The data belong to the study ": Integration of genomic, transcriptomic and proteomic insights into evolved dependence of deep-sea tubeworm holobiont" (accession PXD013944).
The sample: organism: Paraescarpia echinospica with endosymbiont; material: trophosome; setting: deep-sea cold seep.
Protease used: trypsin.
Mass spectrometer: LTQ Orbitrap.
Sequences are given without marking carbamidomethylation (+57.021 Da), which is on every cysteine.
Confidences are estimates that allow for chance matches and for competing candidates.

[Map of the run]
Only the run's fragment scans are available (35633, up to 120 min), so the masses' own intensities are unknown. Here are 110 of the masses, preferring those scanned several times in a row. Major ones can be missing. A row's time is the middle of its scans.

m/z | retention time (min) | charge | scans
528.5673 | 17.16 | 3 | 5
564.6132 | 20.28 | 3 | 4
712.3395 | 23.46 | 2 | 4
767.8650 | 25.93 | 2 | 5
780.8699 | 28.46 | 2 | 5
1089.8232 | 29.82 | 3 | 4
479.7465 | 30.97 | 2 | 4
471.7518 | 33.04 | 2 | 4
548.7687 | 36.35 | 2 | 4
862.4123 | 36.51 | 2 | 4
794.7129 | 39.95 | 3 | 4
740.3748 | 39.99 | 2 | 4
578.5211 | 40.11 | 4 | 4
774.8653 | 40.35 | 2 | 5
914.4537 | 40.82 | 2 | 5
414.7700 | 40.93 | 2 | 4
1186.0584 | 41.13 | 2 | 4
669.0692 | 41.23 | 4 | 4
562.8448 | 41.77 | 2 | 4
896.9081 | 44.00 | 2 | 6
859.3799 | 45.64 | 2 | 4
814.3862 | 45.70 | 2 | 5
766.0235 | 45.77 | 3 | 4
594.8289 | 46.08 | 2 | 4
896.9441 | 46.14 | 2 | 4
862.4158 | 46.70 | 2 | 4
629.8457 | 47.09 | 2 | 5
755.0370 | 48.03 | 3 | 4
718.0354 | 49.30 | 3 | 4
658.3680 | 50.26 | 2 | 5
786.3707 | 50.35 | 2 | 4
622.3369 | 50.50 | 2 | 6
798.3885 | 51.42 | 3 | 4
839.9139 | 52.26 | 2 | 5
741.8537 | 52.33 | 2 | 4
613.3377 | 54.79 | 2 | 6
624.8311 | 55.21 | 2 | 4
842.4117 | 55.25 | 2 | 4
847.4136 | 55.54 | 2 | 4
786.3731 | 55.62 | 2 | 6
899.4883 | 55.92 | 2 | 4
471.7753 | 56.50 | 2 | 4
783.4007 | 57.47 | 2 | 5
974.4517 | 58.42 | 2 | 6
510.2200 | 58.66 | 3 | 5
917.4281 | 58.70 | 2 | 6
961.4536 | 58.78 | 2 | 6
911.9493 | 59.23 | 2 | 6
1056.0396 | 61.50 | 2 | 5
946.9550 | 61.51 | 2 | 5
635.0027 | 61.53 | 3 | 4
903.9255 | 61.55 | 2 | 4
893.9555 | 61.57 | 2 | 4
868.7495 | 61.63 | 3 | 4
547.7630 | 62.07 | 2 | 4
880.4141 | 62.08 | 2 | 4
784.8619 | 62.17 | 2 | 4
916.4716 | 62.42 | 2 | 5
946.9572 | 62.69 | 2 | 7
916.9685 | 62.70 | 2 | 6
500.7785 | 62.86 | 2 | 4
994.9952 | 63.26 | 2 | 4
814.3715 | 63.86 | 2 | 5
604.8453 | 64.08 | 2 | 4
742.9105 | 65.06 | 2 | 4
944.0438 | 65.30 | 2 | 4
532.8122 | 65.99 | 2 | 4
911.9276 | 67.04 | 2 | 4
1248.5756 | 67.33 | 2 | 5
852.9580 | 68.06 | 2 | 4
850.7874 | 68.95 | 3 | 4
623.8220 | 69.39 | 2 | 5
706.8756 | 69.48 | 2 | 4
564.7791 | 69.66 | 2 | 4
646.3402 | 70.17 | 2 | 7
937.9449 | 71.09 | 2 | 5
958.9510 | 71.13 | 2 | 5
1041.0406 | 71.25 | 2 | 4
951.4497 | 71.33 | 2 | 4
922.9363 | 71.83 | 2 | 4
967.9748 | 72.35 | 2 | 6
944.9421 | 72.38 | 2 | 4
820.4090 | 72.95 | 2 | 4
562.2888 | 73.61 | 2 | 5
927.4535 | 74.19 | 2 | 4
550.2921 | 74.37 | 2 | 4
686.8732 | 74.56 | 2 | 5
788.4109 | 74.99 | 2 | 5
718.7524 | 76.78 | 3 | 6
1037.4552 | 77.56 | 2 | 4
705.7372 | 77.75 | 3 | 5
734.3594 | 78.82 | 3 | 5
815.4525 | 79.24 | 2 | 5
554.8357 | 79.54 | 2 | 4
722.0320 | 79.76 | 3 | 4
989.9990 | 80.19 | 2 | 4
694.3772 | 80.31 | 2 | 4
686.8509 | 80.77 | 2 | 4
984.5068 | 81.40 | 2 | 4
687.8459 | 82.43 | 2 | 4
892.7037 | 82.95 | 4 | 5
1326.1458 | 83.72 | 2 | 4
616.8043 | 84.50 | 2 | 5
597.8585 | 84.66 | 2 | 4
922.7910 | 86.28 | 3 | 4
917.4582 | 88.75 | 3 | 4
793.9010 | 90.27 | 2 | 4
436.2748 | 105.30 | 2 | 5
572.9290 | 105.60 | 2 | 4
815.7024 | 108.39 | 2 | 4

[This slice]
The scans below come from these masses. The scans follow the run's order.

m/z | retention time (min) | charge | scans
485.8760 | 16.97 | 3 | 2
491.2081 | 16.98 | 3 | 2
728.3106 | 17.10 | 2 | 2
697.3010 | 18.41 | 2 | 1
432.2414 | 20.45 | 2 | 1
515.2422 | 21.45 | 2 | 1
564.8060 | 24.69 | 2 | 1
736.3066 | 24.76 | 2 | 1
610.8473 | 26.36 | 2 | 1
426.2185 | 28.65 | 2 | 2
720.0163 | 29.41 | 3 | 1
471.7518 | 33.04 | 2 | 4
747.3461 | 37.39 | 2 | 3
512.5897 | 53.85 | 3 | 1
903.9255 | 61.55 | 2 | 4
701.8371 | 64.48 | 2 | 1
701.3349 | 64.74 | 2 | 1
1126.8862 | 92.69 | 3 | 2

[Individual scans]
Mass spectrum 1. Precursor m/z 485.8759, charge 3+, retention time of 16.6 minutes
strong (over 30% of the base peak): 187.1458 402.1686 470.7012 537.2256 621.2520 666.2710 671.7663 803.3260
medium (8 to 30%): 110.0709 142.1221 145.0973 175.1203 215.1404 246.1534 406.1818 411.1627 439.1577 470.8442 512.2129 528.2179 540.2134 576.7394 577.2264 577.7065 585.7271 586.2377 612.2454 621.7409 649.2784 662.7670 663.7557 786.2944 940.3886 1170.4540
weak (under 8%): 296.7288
Candidate peptides:
* ITADDHHEMCAR: almost certain, 99%
Interpreted peaks:
m/z 803.33: y6
m/z 666.27: y5
m/z 671.77: y11(2+)
m/z 621.25: y10(2+)
m/z 470.70: y7(2+)
m/z 537.23: y4
m/z 402.17: y6(2+)
m/z 187.15: a2
m/z 110.07: H immonium
m/z 585.73: y9(2+)
m/z 612.25: y10-H2O(2+)
m/z 662.77: y11-H2O(2+)
m/z 175.12: y1
m/z 215.14: b2
m/z 528.22: y8(2+)
m/z 406.18: y3
m/z 439.16: internal ADDH
m/z 940.39: y7
m/z 1170.45: y9
m/z 246.15: y2
m/z 786.29: y6-NH3

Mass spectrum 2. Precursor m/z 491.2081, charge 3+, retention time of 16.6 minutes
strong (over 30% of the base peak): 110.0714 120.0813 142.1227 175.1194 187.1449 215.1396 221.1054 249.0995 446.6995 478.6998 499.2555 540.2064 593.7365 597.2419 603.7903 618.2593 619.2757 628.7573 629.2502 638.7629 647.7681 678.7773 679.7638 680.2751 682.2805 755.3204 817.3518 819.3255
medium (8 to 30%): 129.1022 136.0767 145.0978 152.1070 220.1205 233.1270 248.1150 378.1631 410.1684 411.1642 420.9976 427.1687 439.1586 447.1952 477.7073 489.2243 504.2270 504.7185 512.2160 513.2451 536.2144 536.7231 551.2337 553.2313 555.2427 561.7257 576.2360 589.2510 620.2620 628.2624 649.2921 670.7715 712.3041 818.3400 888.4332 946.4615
Compared with scan 1, this peptide measures about 16.00 Da heavier. Shared peaks include that scan's b2 and y1. Shifted by that mass, divided by the ion's charge: scan 1's y4 to 553.23, y5 to 682.28, y6 to 819.33, y6(2+) to 410.17, y7(2+) to 478.70.
Candidate peptides:
* ITADDHHEM[Oxidation]CAR: almost certain, 99%
Interpreted peaks:
m/z 187.14: a2
m/z 647.77: y11-CH4SO(2+)
m/z 110.07: H immonium
m/z 597.24: y10-CH4SO(2+)
m/z 679.76: y11(2+)
m/z 629.25: y10(2+)
m/z 819.33: y6
m/z 446.70: y7-CH4SO(2+)
m/z 682.28: y5
m/z 478.70: y7(2+)
m/z 175.12: y1
m/z 215.14: b2
m/z 593.74: y9(2+)
m/z 536.21: y8(2+)
m/z 410.17: y6(2+)
m/z 489.22: y4-CH4SO
m/z 561.73: y9-CH4SO(2+)
m/z 553.23: y4
m/z 439.16: internal ADDH
m/z 670.77: y11-H2O(2+)

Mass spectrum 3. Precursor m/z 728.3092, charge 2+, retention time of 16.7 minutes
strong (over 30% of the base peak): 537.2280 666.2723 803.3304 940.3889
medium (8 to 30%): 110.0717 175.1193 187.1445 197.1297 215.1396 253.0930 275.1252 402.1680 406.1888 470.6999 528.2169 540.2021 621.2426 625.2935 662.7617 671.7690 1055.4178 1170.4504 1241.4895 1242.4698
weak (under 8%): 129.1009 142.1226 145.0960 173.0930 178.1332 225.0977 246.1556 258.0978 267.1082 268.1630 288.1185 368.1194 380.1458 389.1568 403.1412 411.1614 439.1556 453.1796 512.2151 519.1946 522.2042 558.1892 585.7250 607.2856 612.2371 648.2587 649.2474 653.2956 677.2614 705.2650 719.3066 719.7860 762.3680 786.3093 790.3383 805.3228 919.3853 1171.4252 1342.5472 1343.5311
Same neutral mass as scan 1, at another charge and at about the same time. The peaks in common include that scan's y6(2+), y7, y7(2+), y8(2+), y9, y9(2+), y10(2+) and y11(2+).
Candidate peptides:
* ITADDHHEMCAR: almost certain, 99%
Interpreted peaks:
m/z 803.33: y6
m/z 666.27: y5
m/z 537.23: y4
m/z 940.39: y7
m/z 470.70: y7(2+)
m/z 110.07: H immonium
m/z 402.17: y6(2+)
m/z 671.77: y11(2+)
m/z 1241.49: y10
m/z 175.12: y1
m/z 187.14: a2
m/z 1055.42: y8
m/z 197.13: b2-H2O
m/z 1170.45: y9
m/z 406.19: y3
m/z 625.29: a6
m/z 621.24: y10(2+)
m/z 275.13: internal HH
m/z 662.76: y11-H2O(2+)
m/z 253.09: internal DH
m/z 528.22: y8(2+)
m/z 215.14: b2
m/z 786.31: y6-NH3
m/z 653.30: b6
m/z 267.11: internal HE
m/z 719.31: precursor-H2O(2+)
m/z 612.24: y10-H2O(2+)
m/z 389.16: y3-NH3
m/z 1342.55: y11
m/z 649.25: y5-NH3
m/z 246.16: y2
m/z 173.09: internal TA
m/z 585.73: y9(2+)
m/z 439.16: internal ADDH
m/z 648.26: y5-H2O
m/z 719.79: precursor-NH3(2+)
m/z 368.12: internal DDH
m/z 225.10: internal DH-CO
m/z 519.19: internal DHHE
m/z 288.12: internal TAD
m/z 790.34: b7
m/z 268.16: b3-H2O
m/z 145.10: internal TA-CO
m/z 919.39: b8

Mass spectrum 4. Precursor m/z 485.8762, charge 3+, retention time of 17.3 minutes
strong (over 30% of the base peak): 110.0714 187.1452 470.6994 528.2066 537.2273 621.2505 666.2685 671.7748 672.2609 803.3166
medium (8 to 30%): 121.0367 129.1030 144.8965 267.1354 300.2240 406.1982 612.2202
The same precursor as scan 1. Recurring here: that scan's y4, y5, y6, y7(2+), y8(2+), y10(2+) and y11(2+).
Candidate peptides:
* ITADDHHEMCAR: almost certain, 99%
Interpreted peaks:
m/z 803.32: y6
m/z 671.77: y11(2+)
m/z 666.27: y5
m/z 110.07: H immonium
m/z 470.70: y7(2+)
m/z 621.25: y10(2+)
m/z 537.23: y4
m/z 528.21: y8(2+)
m/z 187.15: a2

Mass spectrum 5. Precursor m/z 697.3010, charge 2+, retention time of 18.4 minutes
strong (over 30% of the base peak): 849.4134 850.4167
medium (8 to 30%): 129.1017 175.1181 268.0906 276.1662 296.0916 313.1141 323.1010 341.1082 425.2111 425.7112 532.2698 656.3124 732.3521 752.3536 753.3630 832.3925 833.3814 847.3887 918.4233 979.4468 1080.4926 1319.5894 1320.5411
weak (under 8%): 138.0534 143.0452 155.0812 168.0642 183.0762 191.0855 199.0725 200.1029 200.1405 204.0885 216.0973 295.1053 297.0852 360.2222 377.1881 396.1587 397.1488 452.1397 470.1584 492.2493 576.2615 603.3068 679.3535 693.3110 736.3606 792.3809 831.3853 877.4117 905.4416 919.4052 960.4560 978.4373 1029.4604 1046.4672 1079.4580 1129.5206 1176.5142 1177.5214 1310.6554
Candidate peptides:
* MSEQADEAGDNVK: highly likely, 90%
Interpreted peaks:
m/z 918.42: y9
m/z 129.10: y1-H2O
m/z 847.39: y8
m/z 532.27: y5
m/z 732.35: y7
m/z 603.31: y6
m/z 1046.47: y10
m/z 1029.46: y10-NH3
m/z 191.09: a2
m/z 360.22: y3

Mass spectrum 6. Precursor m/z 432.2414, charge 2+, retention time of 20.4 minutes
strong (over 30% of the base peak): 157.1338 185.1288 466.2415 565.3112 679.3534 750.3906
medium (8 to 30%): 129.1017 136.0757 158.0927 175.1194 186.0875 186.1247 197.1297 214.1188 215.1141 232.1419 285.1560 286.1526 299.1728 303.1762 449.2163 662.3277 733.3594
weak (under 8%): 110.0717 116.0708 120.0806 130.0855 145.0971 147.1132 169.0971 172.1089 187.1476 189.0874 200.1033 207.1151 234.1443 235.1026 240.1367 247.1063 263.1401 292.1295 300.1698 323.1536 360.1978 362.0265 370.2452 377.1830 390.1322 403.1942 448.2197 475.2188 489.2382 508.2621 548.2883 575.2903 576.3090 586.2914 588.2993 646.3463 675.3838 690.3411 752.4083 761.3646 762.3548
Candidate peptides:
* IANVYAGR: almost certain, 99%
Interpreted peaks:
m/z 679.35: y6
m/z 750.39: y7
m/z 466.24: y4
m/z 157.13: a2
m/z 565.31: y5
m/z 185.13: b2
m/z 303.18: y3
m/z 186.12: internal NV-CO
m/z 175.12: y1
m/z 733.36: y7-NH3
m/z 299.17: b3
m/z 662.33: y6-NH3
m/z 449.22: y4-NH3
m/z 186.09: internal AN
m/z 286.15: y3-NH3
m/z 214.12: internal NV
m/z 215.11: y2-NH3
m/z 158.09: y1-NH3
m/z 136.08: Y immonium
m/z 285.16: internal ANV
m/z 232.14: y2
m/z 377.18: internal NVY
m/z 448.22: internal ANVY
m/z 292.13: internal YAG
m/z 548.29: y5-NH3
m/z 263.14: internal VY

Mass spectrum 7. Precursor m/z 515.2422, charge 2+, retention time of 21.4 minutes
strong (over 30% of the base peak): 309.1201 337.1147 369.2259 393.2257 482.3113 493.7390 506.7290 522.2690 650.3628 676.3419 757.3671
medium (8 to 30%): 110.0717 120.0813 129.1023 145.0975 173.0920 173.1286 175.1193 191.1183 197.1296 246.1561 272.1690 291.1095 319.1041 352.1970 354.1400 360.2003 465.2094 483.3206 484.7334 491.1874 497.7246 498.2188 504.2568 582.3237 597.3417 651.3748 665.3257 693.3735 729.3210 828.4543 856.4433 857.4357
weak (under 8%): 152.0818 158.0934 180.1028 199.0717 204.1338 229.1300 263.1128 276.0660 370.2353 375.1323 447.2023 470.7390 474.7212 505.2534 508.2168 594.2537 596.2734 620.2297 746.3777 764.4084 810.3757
Candidate peptides:
* AFDVTM[Oxidation]NSK as its M+1 isotope: less likely, 35%
Interpreted peaks:
m/z 129.10: y1-H2O
m/z 120.08: F immonium
m/z 191.12: a2
m/z 810.38: y7
m/z 596.27: y5

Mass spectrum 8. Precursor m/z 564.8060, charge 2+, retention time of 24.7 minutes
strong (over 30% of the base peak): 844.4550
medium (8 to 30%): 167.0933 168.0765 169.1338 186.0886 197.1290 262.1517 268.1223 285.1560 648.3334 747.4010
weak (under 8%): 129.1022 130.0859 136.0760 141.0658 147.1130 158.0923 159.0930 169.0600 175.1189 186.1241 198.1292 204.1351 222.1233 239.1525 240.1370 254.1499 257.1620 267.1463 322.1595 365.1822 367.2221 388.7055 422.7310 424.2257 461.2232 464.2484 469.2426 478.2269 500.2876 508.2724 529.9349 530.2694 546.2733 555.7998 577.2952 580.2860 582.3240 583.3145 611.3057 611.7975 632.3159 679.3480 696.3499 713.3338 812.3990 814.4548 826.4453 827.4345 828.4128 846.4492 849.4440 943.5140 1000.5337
Candidate peptides:
* QGVPVAVTDSR: almost certain, 99%
Interpreted peaks:
m/z 844.46: y8
m/z 648.33: y6
m/z 262.15: y2
m/z 285.16: b3
m/z 197.13: internal VP
m/z 186.09: b2
m/z 169.13: internal VP-CO
m/z 168.08: b2-H2O
m/z 747.40: y7
m/z 267.15: b3-H2O
m/z 577.30: y5
m/z 478.23: y4
m/z 175.12: y1
m/z 422.73: y8(2+)
m/z 169.06: b2-NH3
m/z 555.80: precursor-H2O(2+)
m/z 158.09: a2
m/z 827.43: y8-NH3
m/z 826.45: y8-H2O
m/z 257.16: a3
m/z 849.44: b9-H2O
m/z 943.51: y9
m/z 365.18: b4-NH3
m/z 254.15: internal GVP
m/z 464.25: b5-NH3

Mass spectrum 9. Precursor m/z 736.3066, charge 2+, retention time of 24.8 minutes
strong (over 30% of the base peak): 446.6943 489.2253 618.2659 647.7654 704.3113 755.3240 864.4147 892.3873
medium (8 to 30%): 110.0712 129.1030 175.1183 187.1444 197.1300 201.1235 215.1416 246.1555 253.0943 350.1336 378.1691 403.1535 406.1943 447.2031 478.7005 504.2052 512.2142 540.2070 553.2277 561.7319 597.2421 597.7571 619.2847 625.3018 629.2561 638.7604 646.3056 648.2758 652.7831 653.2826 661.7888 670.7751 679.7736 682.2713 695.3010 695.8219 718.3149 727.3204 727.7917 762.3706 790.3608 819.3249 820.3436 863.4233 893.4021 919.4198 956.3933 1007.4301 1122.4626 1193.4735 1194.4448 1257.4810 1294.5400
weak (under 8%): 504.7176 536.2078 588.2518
The same neutral mass as scan 2, at another charge, but 8 min later. Shared peaks include that scan's y1, y4, y5, y6, y7(2+), y8(2+), y10(2+) and y11(2+).
Candidate peptides:
* ITADDHHEM[Oxidation]CAR: almost certain, 99%
Interpreted peaks:
m/z 704.31: precursor-CH4SO(2+)
m/z 892.39: y7-CH4SO
m/z 489.23: y4-CH4SO
m/z 653.28: b6
m/z 819.32: y6
m/z 478.70: y7(2+)
m/z 682.27: y5
m/z 175.12: y1
m/z 187.14: a2
m/z 553.23: y4
m/z 625.30: a6
m/z 110.07: H immonium
m/z 197.13: b2-H2O
m/z 727.32: precursor-H2O(2+)
m/z 215.14: b2
m/z 679.77: y11(2+)
m/z 629.26: y10(2+)
m/z 406.19: y3
m/z 670.78: y11-H2O(2+)
m/z 956.39: y7
m/z 1257.48: y10
m/z 790.36: b7
m/z 1294.54: y11-CH4SO
m/z 727.79: precursor-NH3(2+)
m/z 246.16: y2
m/z 536.21: y8(2+)

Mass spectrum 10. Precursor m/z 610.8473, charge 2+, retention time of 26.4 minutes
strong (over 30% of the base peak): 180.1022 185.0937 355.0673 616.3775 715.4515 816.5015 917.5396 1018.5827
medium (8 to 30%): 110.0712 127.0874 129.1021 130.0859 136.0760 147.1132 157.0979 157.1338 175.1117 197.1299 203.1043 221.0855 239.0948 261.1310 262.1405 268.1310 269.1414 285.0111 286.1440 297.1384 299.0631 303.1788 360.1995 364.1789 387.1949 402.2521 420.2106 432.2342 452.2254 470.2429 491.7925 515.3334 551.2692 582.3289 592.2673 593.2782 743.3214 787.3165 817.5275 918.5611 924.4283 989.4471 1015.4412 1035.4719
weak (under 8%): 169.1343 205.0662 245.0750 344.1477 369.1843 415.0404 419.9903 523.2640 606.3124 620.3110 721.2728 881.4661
Candidate peptides:
* TTTTTVTLVQR: almost certain, 99%
Interpreted peaks:
m/z 616.38: y5
m/z 1018.58: y9
m/z 816.50: y7
m/z 917.54: y8
m/z 715.45: y6
m/z 185.09: b2-H2O
m/z 286.14: b3-H2O
m/z 175.11: a2
m/z 203.10: b2
m/z 515.33: y4
m/z 402.25: y3
m/z 303.18: y2
m/z 387.19: b4-H2O

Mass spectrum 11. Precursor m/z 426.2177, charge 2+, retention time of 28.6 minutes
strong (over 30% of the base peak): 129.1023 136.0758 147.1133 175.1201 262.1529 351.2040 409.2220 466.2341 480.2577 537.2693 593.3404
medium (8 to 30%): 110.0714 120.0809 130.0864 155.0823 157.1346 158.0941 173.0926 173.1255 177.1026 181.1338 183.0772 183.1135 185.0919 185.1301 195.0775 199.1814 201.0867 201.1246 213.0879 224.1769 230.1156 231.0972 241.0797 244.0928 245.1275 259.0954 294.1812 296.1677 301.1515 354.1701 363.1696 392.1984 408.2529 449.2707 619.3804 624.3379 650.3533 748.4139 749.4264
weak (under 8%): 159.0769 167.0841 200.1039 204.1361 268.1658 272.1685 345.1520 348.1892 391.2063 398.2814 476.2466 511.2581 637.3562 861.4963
Candidate peptides:
* EELAFSR: highly likely, 90%
Interpreted peaks:
m/z 480.26: y4
m/z 409.22: y3
m/z 593.34: y5
m/z 175.12: y1
m/z 262.15: y2
m/z 120.08: F immonium
m/z 231.10: a2
m/z 241.08: b2-H2O
m/z 245.13: y2-NH3
m/z 259.10: b2
m/z 392.20: y3-NH3
m/z 354.17: b3-H2O
m/z 158.09: y1-NH3
m/z 391.21: y3-H2O

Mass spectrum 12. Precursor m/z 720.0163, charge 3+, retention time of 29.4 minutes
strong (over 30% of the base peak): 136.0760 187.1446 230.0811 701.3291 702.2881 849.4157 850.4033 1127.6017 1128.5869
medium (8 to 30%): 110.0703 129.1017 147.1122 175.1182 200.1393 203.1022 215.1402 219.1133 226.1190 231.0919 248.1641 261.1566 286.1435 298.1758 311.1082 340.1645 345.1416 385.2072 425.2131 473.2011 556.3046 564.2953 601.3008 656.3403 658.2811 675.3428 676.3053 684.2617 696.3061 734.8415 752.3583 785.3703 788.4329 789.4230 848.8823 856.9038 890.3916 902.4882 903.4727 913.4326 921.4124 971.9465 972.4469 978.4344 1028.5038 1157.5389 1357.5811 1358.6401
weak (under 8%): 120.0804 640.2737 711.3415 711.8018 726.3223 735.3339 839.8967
Candidate peptides:
* TLTENLQAEEDKCNHLNK as its M+1 isotope: highly likely, 90%
Interpreted peaks:
m/z 187.14: a2
m/z 972.45: y16(2+)+i
m/z 215.14: b2
m/z 129.10: y1-H2O
m/z 261.16: y2
m/z 147.11: y1
m/z 971.95: y16(2+)
m/z 345.14: internal TEN
m/z 110.07: H immonium
m/z 298.18: b3-H2O
m/z 734.84: y12-NH3(2+)
m/z 785.37: y6
m/z 921.41: y15(2+)
m/z 856.90: y14(2+)
m/z 1157.54: y9
m/z 1028.50: y8

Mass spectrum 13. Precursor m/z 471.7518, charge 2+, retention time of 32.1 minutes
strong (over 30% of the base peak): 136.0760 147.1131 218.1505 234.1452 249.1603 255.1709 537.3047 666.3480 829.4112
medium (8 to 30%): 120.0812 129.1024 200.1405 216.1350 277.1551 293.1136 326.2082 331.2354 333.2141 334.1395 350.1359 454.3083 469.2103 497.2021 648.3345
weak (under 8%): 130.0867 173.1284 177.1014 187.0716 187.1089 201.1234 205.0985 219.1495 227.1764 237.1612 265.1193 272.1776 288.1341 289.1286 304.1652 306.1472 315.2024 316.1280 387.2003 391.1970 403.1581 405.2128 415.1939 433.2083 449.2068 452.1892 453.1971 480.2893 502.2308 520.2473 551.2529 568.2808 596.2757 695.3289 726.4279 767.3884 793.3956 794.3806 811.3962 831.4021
Candidate peptides:
* IYEGFVSK: almost certain, 99%
Interpreted peaks:
m/z 136.08: Y immonium
m/z 249.16: a2
m/z 829.41: y7
m/z 666.35: y6
m/z 234.15: y2
m/z 147.11: y1
m/z 537.30: y5
m/z 333.21: y3
m/z 334.14: internal EGF
m/z 129.10: y1-H2O
m/z 648.33: y6-H2O
m/z 350.14: internal YEG
m/z 293.11: internal YE
m/z 497.20: internal YEGF
m/z 120.08: F immonium
m/z 277.16: b2
m/z 216.14: y2-H2O
m/z 130.09: y1-NH3
m/z 433.21: internal EGFV
m/z 187.07: internal EG
m/z 265.12: internal YE-CO
m/z 304.17: internal GFV
m/z 205.10: internal GF
m/z 316.13: internal EGF-H2O
m/z 187.11: internal VS
m/z 177.10: internal GF-CO
m/z 811.40: y7-H2O
m/z 391.20: internal GFVS
m/z 315.20: y3-H2O

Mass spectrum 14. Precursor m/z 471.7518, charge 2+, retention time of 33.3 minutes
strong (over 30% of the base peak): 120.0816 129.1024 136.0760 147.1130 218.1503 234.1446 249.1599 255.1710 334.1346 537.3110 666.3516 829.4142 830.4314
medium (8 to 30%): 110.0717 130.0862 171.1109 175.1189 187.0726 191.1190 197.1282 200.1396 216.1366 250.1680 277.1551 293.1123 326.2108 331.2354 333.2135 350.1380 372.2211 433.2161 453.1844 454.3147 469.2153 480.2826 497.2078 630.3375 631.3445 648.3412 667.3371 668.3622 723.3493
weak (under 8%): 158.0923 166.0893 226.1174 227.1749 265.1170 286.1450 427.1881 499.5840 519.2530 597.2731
Same precursor as scan 13. The peaks in common include that scan's b2, y1, y2, y3, y5, y6 and y7.
Candidate peptides:
* IYEGFVSK: almost certain, 99%
Interpreted peaks:
m/z 136.08: Y immonium
m/z 666.35: y6
m/z 249.16: a2
m/z 829.41: y7
m/z 147.11: y1
m/z 234.14: y2
m/z 537.31: y5
m/z 129.10: y1-H2O
m/z 120.08: F immonium
m/z 333.21: y3
m/z 350.14: internal YEG
m/z 648.34: y6-H2O
m/z 216.14: y2-H2O
m/z 293.11: internal YE
m/z 277.16: b2
m/z 130.09: y1-NH3
m/z 497.21: internal YEGF
m/z 187.07: internal EG
m/z 480.28: y4
m/z 265.12: internal YE-CO

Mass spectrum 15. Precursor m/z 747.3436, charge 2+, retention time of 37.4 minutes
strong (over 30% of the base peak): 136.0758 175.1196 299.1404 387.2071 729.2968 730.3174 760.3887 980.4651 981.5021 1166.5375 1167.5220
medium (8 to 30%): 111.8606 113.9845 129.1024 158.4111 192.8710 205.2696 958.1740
Candidate peptides:
* YYGEGYQDIQTR as its M+1 isotope: highly likely, 85%
Interpreted peaks:
m/z 299.14: a2
m/z 136.08: Y immonium
m/z 1166.54: y10
m/z 980.47: y8
m/z 760.39: y6
m/z 175.12: y1

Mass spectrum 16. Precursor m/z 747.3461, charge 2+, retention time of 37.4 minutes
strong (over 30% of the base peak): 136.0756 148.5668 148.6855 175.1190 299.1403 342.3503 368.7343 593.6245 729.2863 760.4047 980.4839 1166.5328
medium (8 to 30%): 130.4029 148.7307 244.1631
Candidate peptides:
* YYGEGYQDIQTR as its M+1 isotope: more likely than not, 80%
Interpreted peaks:
m/z 136.08: Y immonium
m/z 299.14: a2
m/z 1166.53: y10
m/z 980.48: y8
m/z 175.12: y1
m/z 760.40: y6

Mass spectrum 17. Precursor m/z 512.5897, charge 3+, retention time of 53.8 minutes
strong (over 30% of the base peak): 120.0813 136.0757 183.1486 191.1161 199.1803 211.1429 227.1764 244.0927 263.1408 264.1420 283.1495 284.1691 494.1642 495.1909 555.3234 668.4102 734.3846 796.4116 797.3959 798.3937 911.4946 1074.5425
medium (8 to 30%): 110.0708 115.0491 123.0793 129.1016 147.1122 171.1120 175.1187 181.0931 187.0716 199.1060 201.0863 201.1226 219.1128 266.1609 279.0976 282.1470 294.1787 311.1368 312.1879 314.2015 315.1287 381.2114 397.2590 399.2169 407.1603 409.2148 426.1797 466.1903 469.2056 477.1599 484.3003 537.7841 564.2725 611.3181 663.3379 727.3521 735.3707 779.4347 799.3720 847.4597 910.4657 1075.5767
Candidate peptides:
* GGEAFYDQISALHK: almost certain, 99%
Interpreted peaks:
m/z 555.32: y5
m/z 911.49: y8
m/z 136.08: Y immonium
m/z 284.17: y2
m/z 120.08: F immonium
m/z 244.09: b3
m/z 668.41: y6
m/z 1074.54: y9
m/z 779.43: y7-NH3
m/z 115.05: b2
m/z 110.07: H immonium
m/z 266.16: y2-H2O
m/z 147.11: y1
m/z 315.13: b4
m/z 129.10: y1-H2O
m/z 537.78: y9(2+)
m/z 611.32: y10(2+)
m/z 397.26: y3

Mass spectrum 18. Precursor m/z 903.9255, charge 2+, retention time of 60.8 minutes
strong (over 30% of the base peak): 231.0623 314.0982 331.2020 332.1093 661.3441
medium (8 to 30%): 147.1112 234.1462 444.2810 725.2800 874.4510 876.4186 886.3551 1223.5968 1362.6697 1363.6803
Candidate peptides:
* DDTLGGTCLNVGCIPSK: almost certain, 99%
Interpreted peaks:
m/z 331.20: y3
m/z 661.34: y6
m/z 332.11: b3
m/z 314.10: b3-H2O
m/z 231.06: b2
m/z 234.15: y2
m/z 874.45: y8
m/z 444.28: y4
m/z 1362.67: y13
m/z 147.11: y1

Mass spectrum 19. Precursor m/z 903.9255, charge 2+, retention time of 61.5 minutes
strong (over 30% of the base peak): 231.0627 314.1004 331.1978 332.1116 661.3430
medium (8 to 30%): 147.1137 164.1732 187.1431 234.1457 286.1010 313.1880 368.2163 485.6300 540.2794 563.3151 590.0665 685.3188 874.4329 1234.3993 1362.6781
The same precursor as scan 18. Recurring here: that scan's b2, b3, y1, y2, y3, y6 and y13.
Candidate peptides:
* DDTLGGTCLNVGCIPSK: highly likely, 90%
Interpreted peaks:
m/z 331.20: y3
m/z 314.10: b3-H2O
m/z 332.11: b3
m/z 231.06: b2
m/z 661.34: y6
m/z 234.15: y2
m/z 1362.68: y13
m/z 313.19: y3-H2O
m/z 147.11: y1

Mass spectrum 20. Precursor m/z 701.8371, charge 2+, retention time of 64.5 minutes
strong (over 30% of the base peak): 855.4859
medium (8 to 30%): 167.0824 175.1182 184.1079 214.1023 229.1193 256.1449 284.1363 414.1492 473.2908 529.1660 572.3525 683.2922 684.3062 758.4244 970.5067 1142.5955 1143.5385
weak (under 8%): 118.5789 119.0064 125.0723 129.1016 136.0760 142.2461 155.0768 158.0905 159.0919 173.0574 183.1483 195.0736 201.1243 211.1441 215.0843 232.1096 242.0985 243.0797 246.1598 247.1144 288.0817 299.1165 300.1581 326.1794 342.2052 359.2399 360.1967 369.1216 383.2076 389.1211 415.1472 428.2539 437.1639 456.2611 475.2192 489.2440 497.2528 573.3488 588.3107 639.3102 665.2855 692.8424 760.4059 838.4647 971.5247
Candidate peptides:
* QMGDDPWVNLAR as its M+1 isotope: almost certain, 99%
Interpreted peaks:
m/z 855.49: y7
m/z 473.29: y4
m/z 529.17: b5-H2O
m/z 572.35: y5
m/z 175.12: y1
m/z 758.42: y6
m/z 970.51: y8
m/z 414.15: b4-H2O
m/z 232.11: a2
m/z 242.10: b2-H2O
m/z 288.08: internal GDD
m/z 243.08: b2-NH3
m/z 428.25: y7(2+)
m/z 838.46: y7-NH3
m/z 246.16: y2
m/z 359.24: y3
m/z 383.21: internal PWV
m/z 497.25: internal PWVN
m/z 456.26: y4-NH3
m/z 299.12: b3-H2O
m/z 173.06: internal GD
m/z 159.09: W immonium
m/z 158.09: y1-NH3

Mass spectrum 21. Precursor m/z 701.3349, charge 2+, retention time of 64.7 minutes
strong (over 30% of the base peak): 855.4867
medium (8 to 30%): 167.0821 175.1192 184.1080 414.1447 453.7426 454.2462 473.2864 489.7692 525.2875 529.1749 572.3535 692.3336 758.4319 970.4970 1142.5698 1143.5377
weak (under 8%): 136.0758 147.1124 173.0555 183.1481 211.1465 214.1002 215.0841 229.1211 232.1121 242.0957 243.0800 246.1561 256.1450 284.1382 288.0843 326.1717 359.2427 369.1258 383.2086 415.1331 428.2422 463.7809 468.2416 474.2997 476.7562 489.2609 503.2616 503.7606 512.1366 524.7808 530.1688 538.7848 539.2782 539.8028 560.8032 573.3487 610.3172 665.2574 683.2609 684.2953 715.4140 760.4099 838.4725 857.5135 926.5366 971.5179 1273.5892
Candidate peptides:
* QMGDDPWVNLAR: almost certain, 99%
Interpreted peaks:
m/z 855.49: y7
m/z 1142.57: y10
m/z 473.29: y4
m/z 572.35: y5
m/z 529.17: b5-H2O
m/z 758.43: y6
m/z 970.50: y8
m/z 414.14: b4-H2O
m/z 175.12: y1
m/z 692.33: precursor-H2O(2+)
m/z 428.24: y7(2+)
m/z 284.14: internal PW
m/z 256.15: internal PW-CO
m/z 288.08: internal GDD
m/z 232.11: a2
m/z 243.08: b2-NH3
m/z 242.10: b2-H2O
m/z 415.13: b4-NH3
m/z 246.16: y2
m/z 1273.59: y11
m/z 838.47: y7-NH3
m/z 359.24: y3
m/z 173.06: internal GD
m/z 476.76: y8-H2O(2+)
m/z 383.21: internal PWV

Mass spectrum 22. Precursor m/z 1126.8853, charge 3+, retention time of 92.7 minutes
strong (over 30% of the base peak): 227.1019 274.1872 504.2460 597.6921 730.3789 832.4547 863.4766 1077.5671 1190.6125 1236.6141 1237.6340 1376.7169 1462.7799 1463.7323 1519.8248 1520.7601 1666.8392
Candidate peptides:
* RAEAYLQSTGIADTAYFGPEPEFFVLDDVR as its M+1 isotope: about even, 60%
Interpreted peaks:
m/z 1236.61: y10
m/z 274.19: y2
m/z 1190.61: b11
m/z 1666.84: y14
m/z 863.48: y7
m/z 504.25: y4

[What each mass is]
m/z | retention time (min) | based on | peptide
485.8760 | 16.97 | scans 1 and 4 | ITADDHHEMCAR
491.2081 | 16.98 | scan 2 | ITADDHHEM[Oxidation]CAR
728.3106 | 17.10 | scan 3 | ITADDHHEMCAR
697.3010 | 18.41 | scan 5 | MSEQADEAGDNVK
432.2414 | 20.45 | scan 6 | IANVYAGR
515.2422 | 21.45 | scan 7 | AFDVTM[Oxidation]NSK as its M+1 isotope (only a guess)
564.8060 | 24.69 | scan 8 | QGVPVAVTDSR
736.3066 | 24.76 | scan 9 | ITADDHHEM[Oxidation]CAR
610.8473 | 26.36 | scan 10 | TTTTTVTLVQR
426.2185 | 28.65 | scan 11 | EELAFSR
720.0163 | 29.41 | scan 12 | TLTENLQAEEDKCNHLNK as its M+1 isotope
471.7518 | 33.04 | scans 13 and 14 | IYEGFVSK
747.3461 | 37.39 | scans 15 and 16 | YYGEGYQDIQTR as its M+1 isotope
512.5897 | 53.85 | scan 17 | GGEAFYDQISALHK
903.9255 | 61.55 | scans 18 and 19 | DDTLGGTCLNVGCIPSK
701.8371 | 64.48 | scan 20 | QMGDDPWVNLAR as its M+1 isotope
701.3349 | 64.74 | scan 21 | QMGDDPWVNLAR
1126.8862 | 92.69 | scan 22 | RAEAYLQSTGIADTAYFGPEPEFFVLDDVR as its M+1 isotope (uncertain)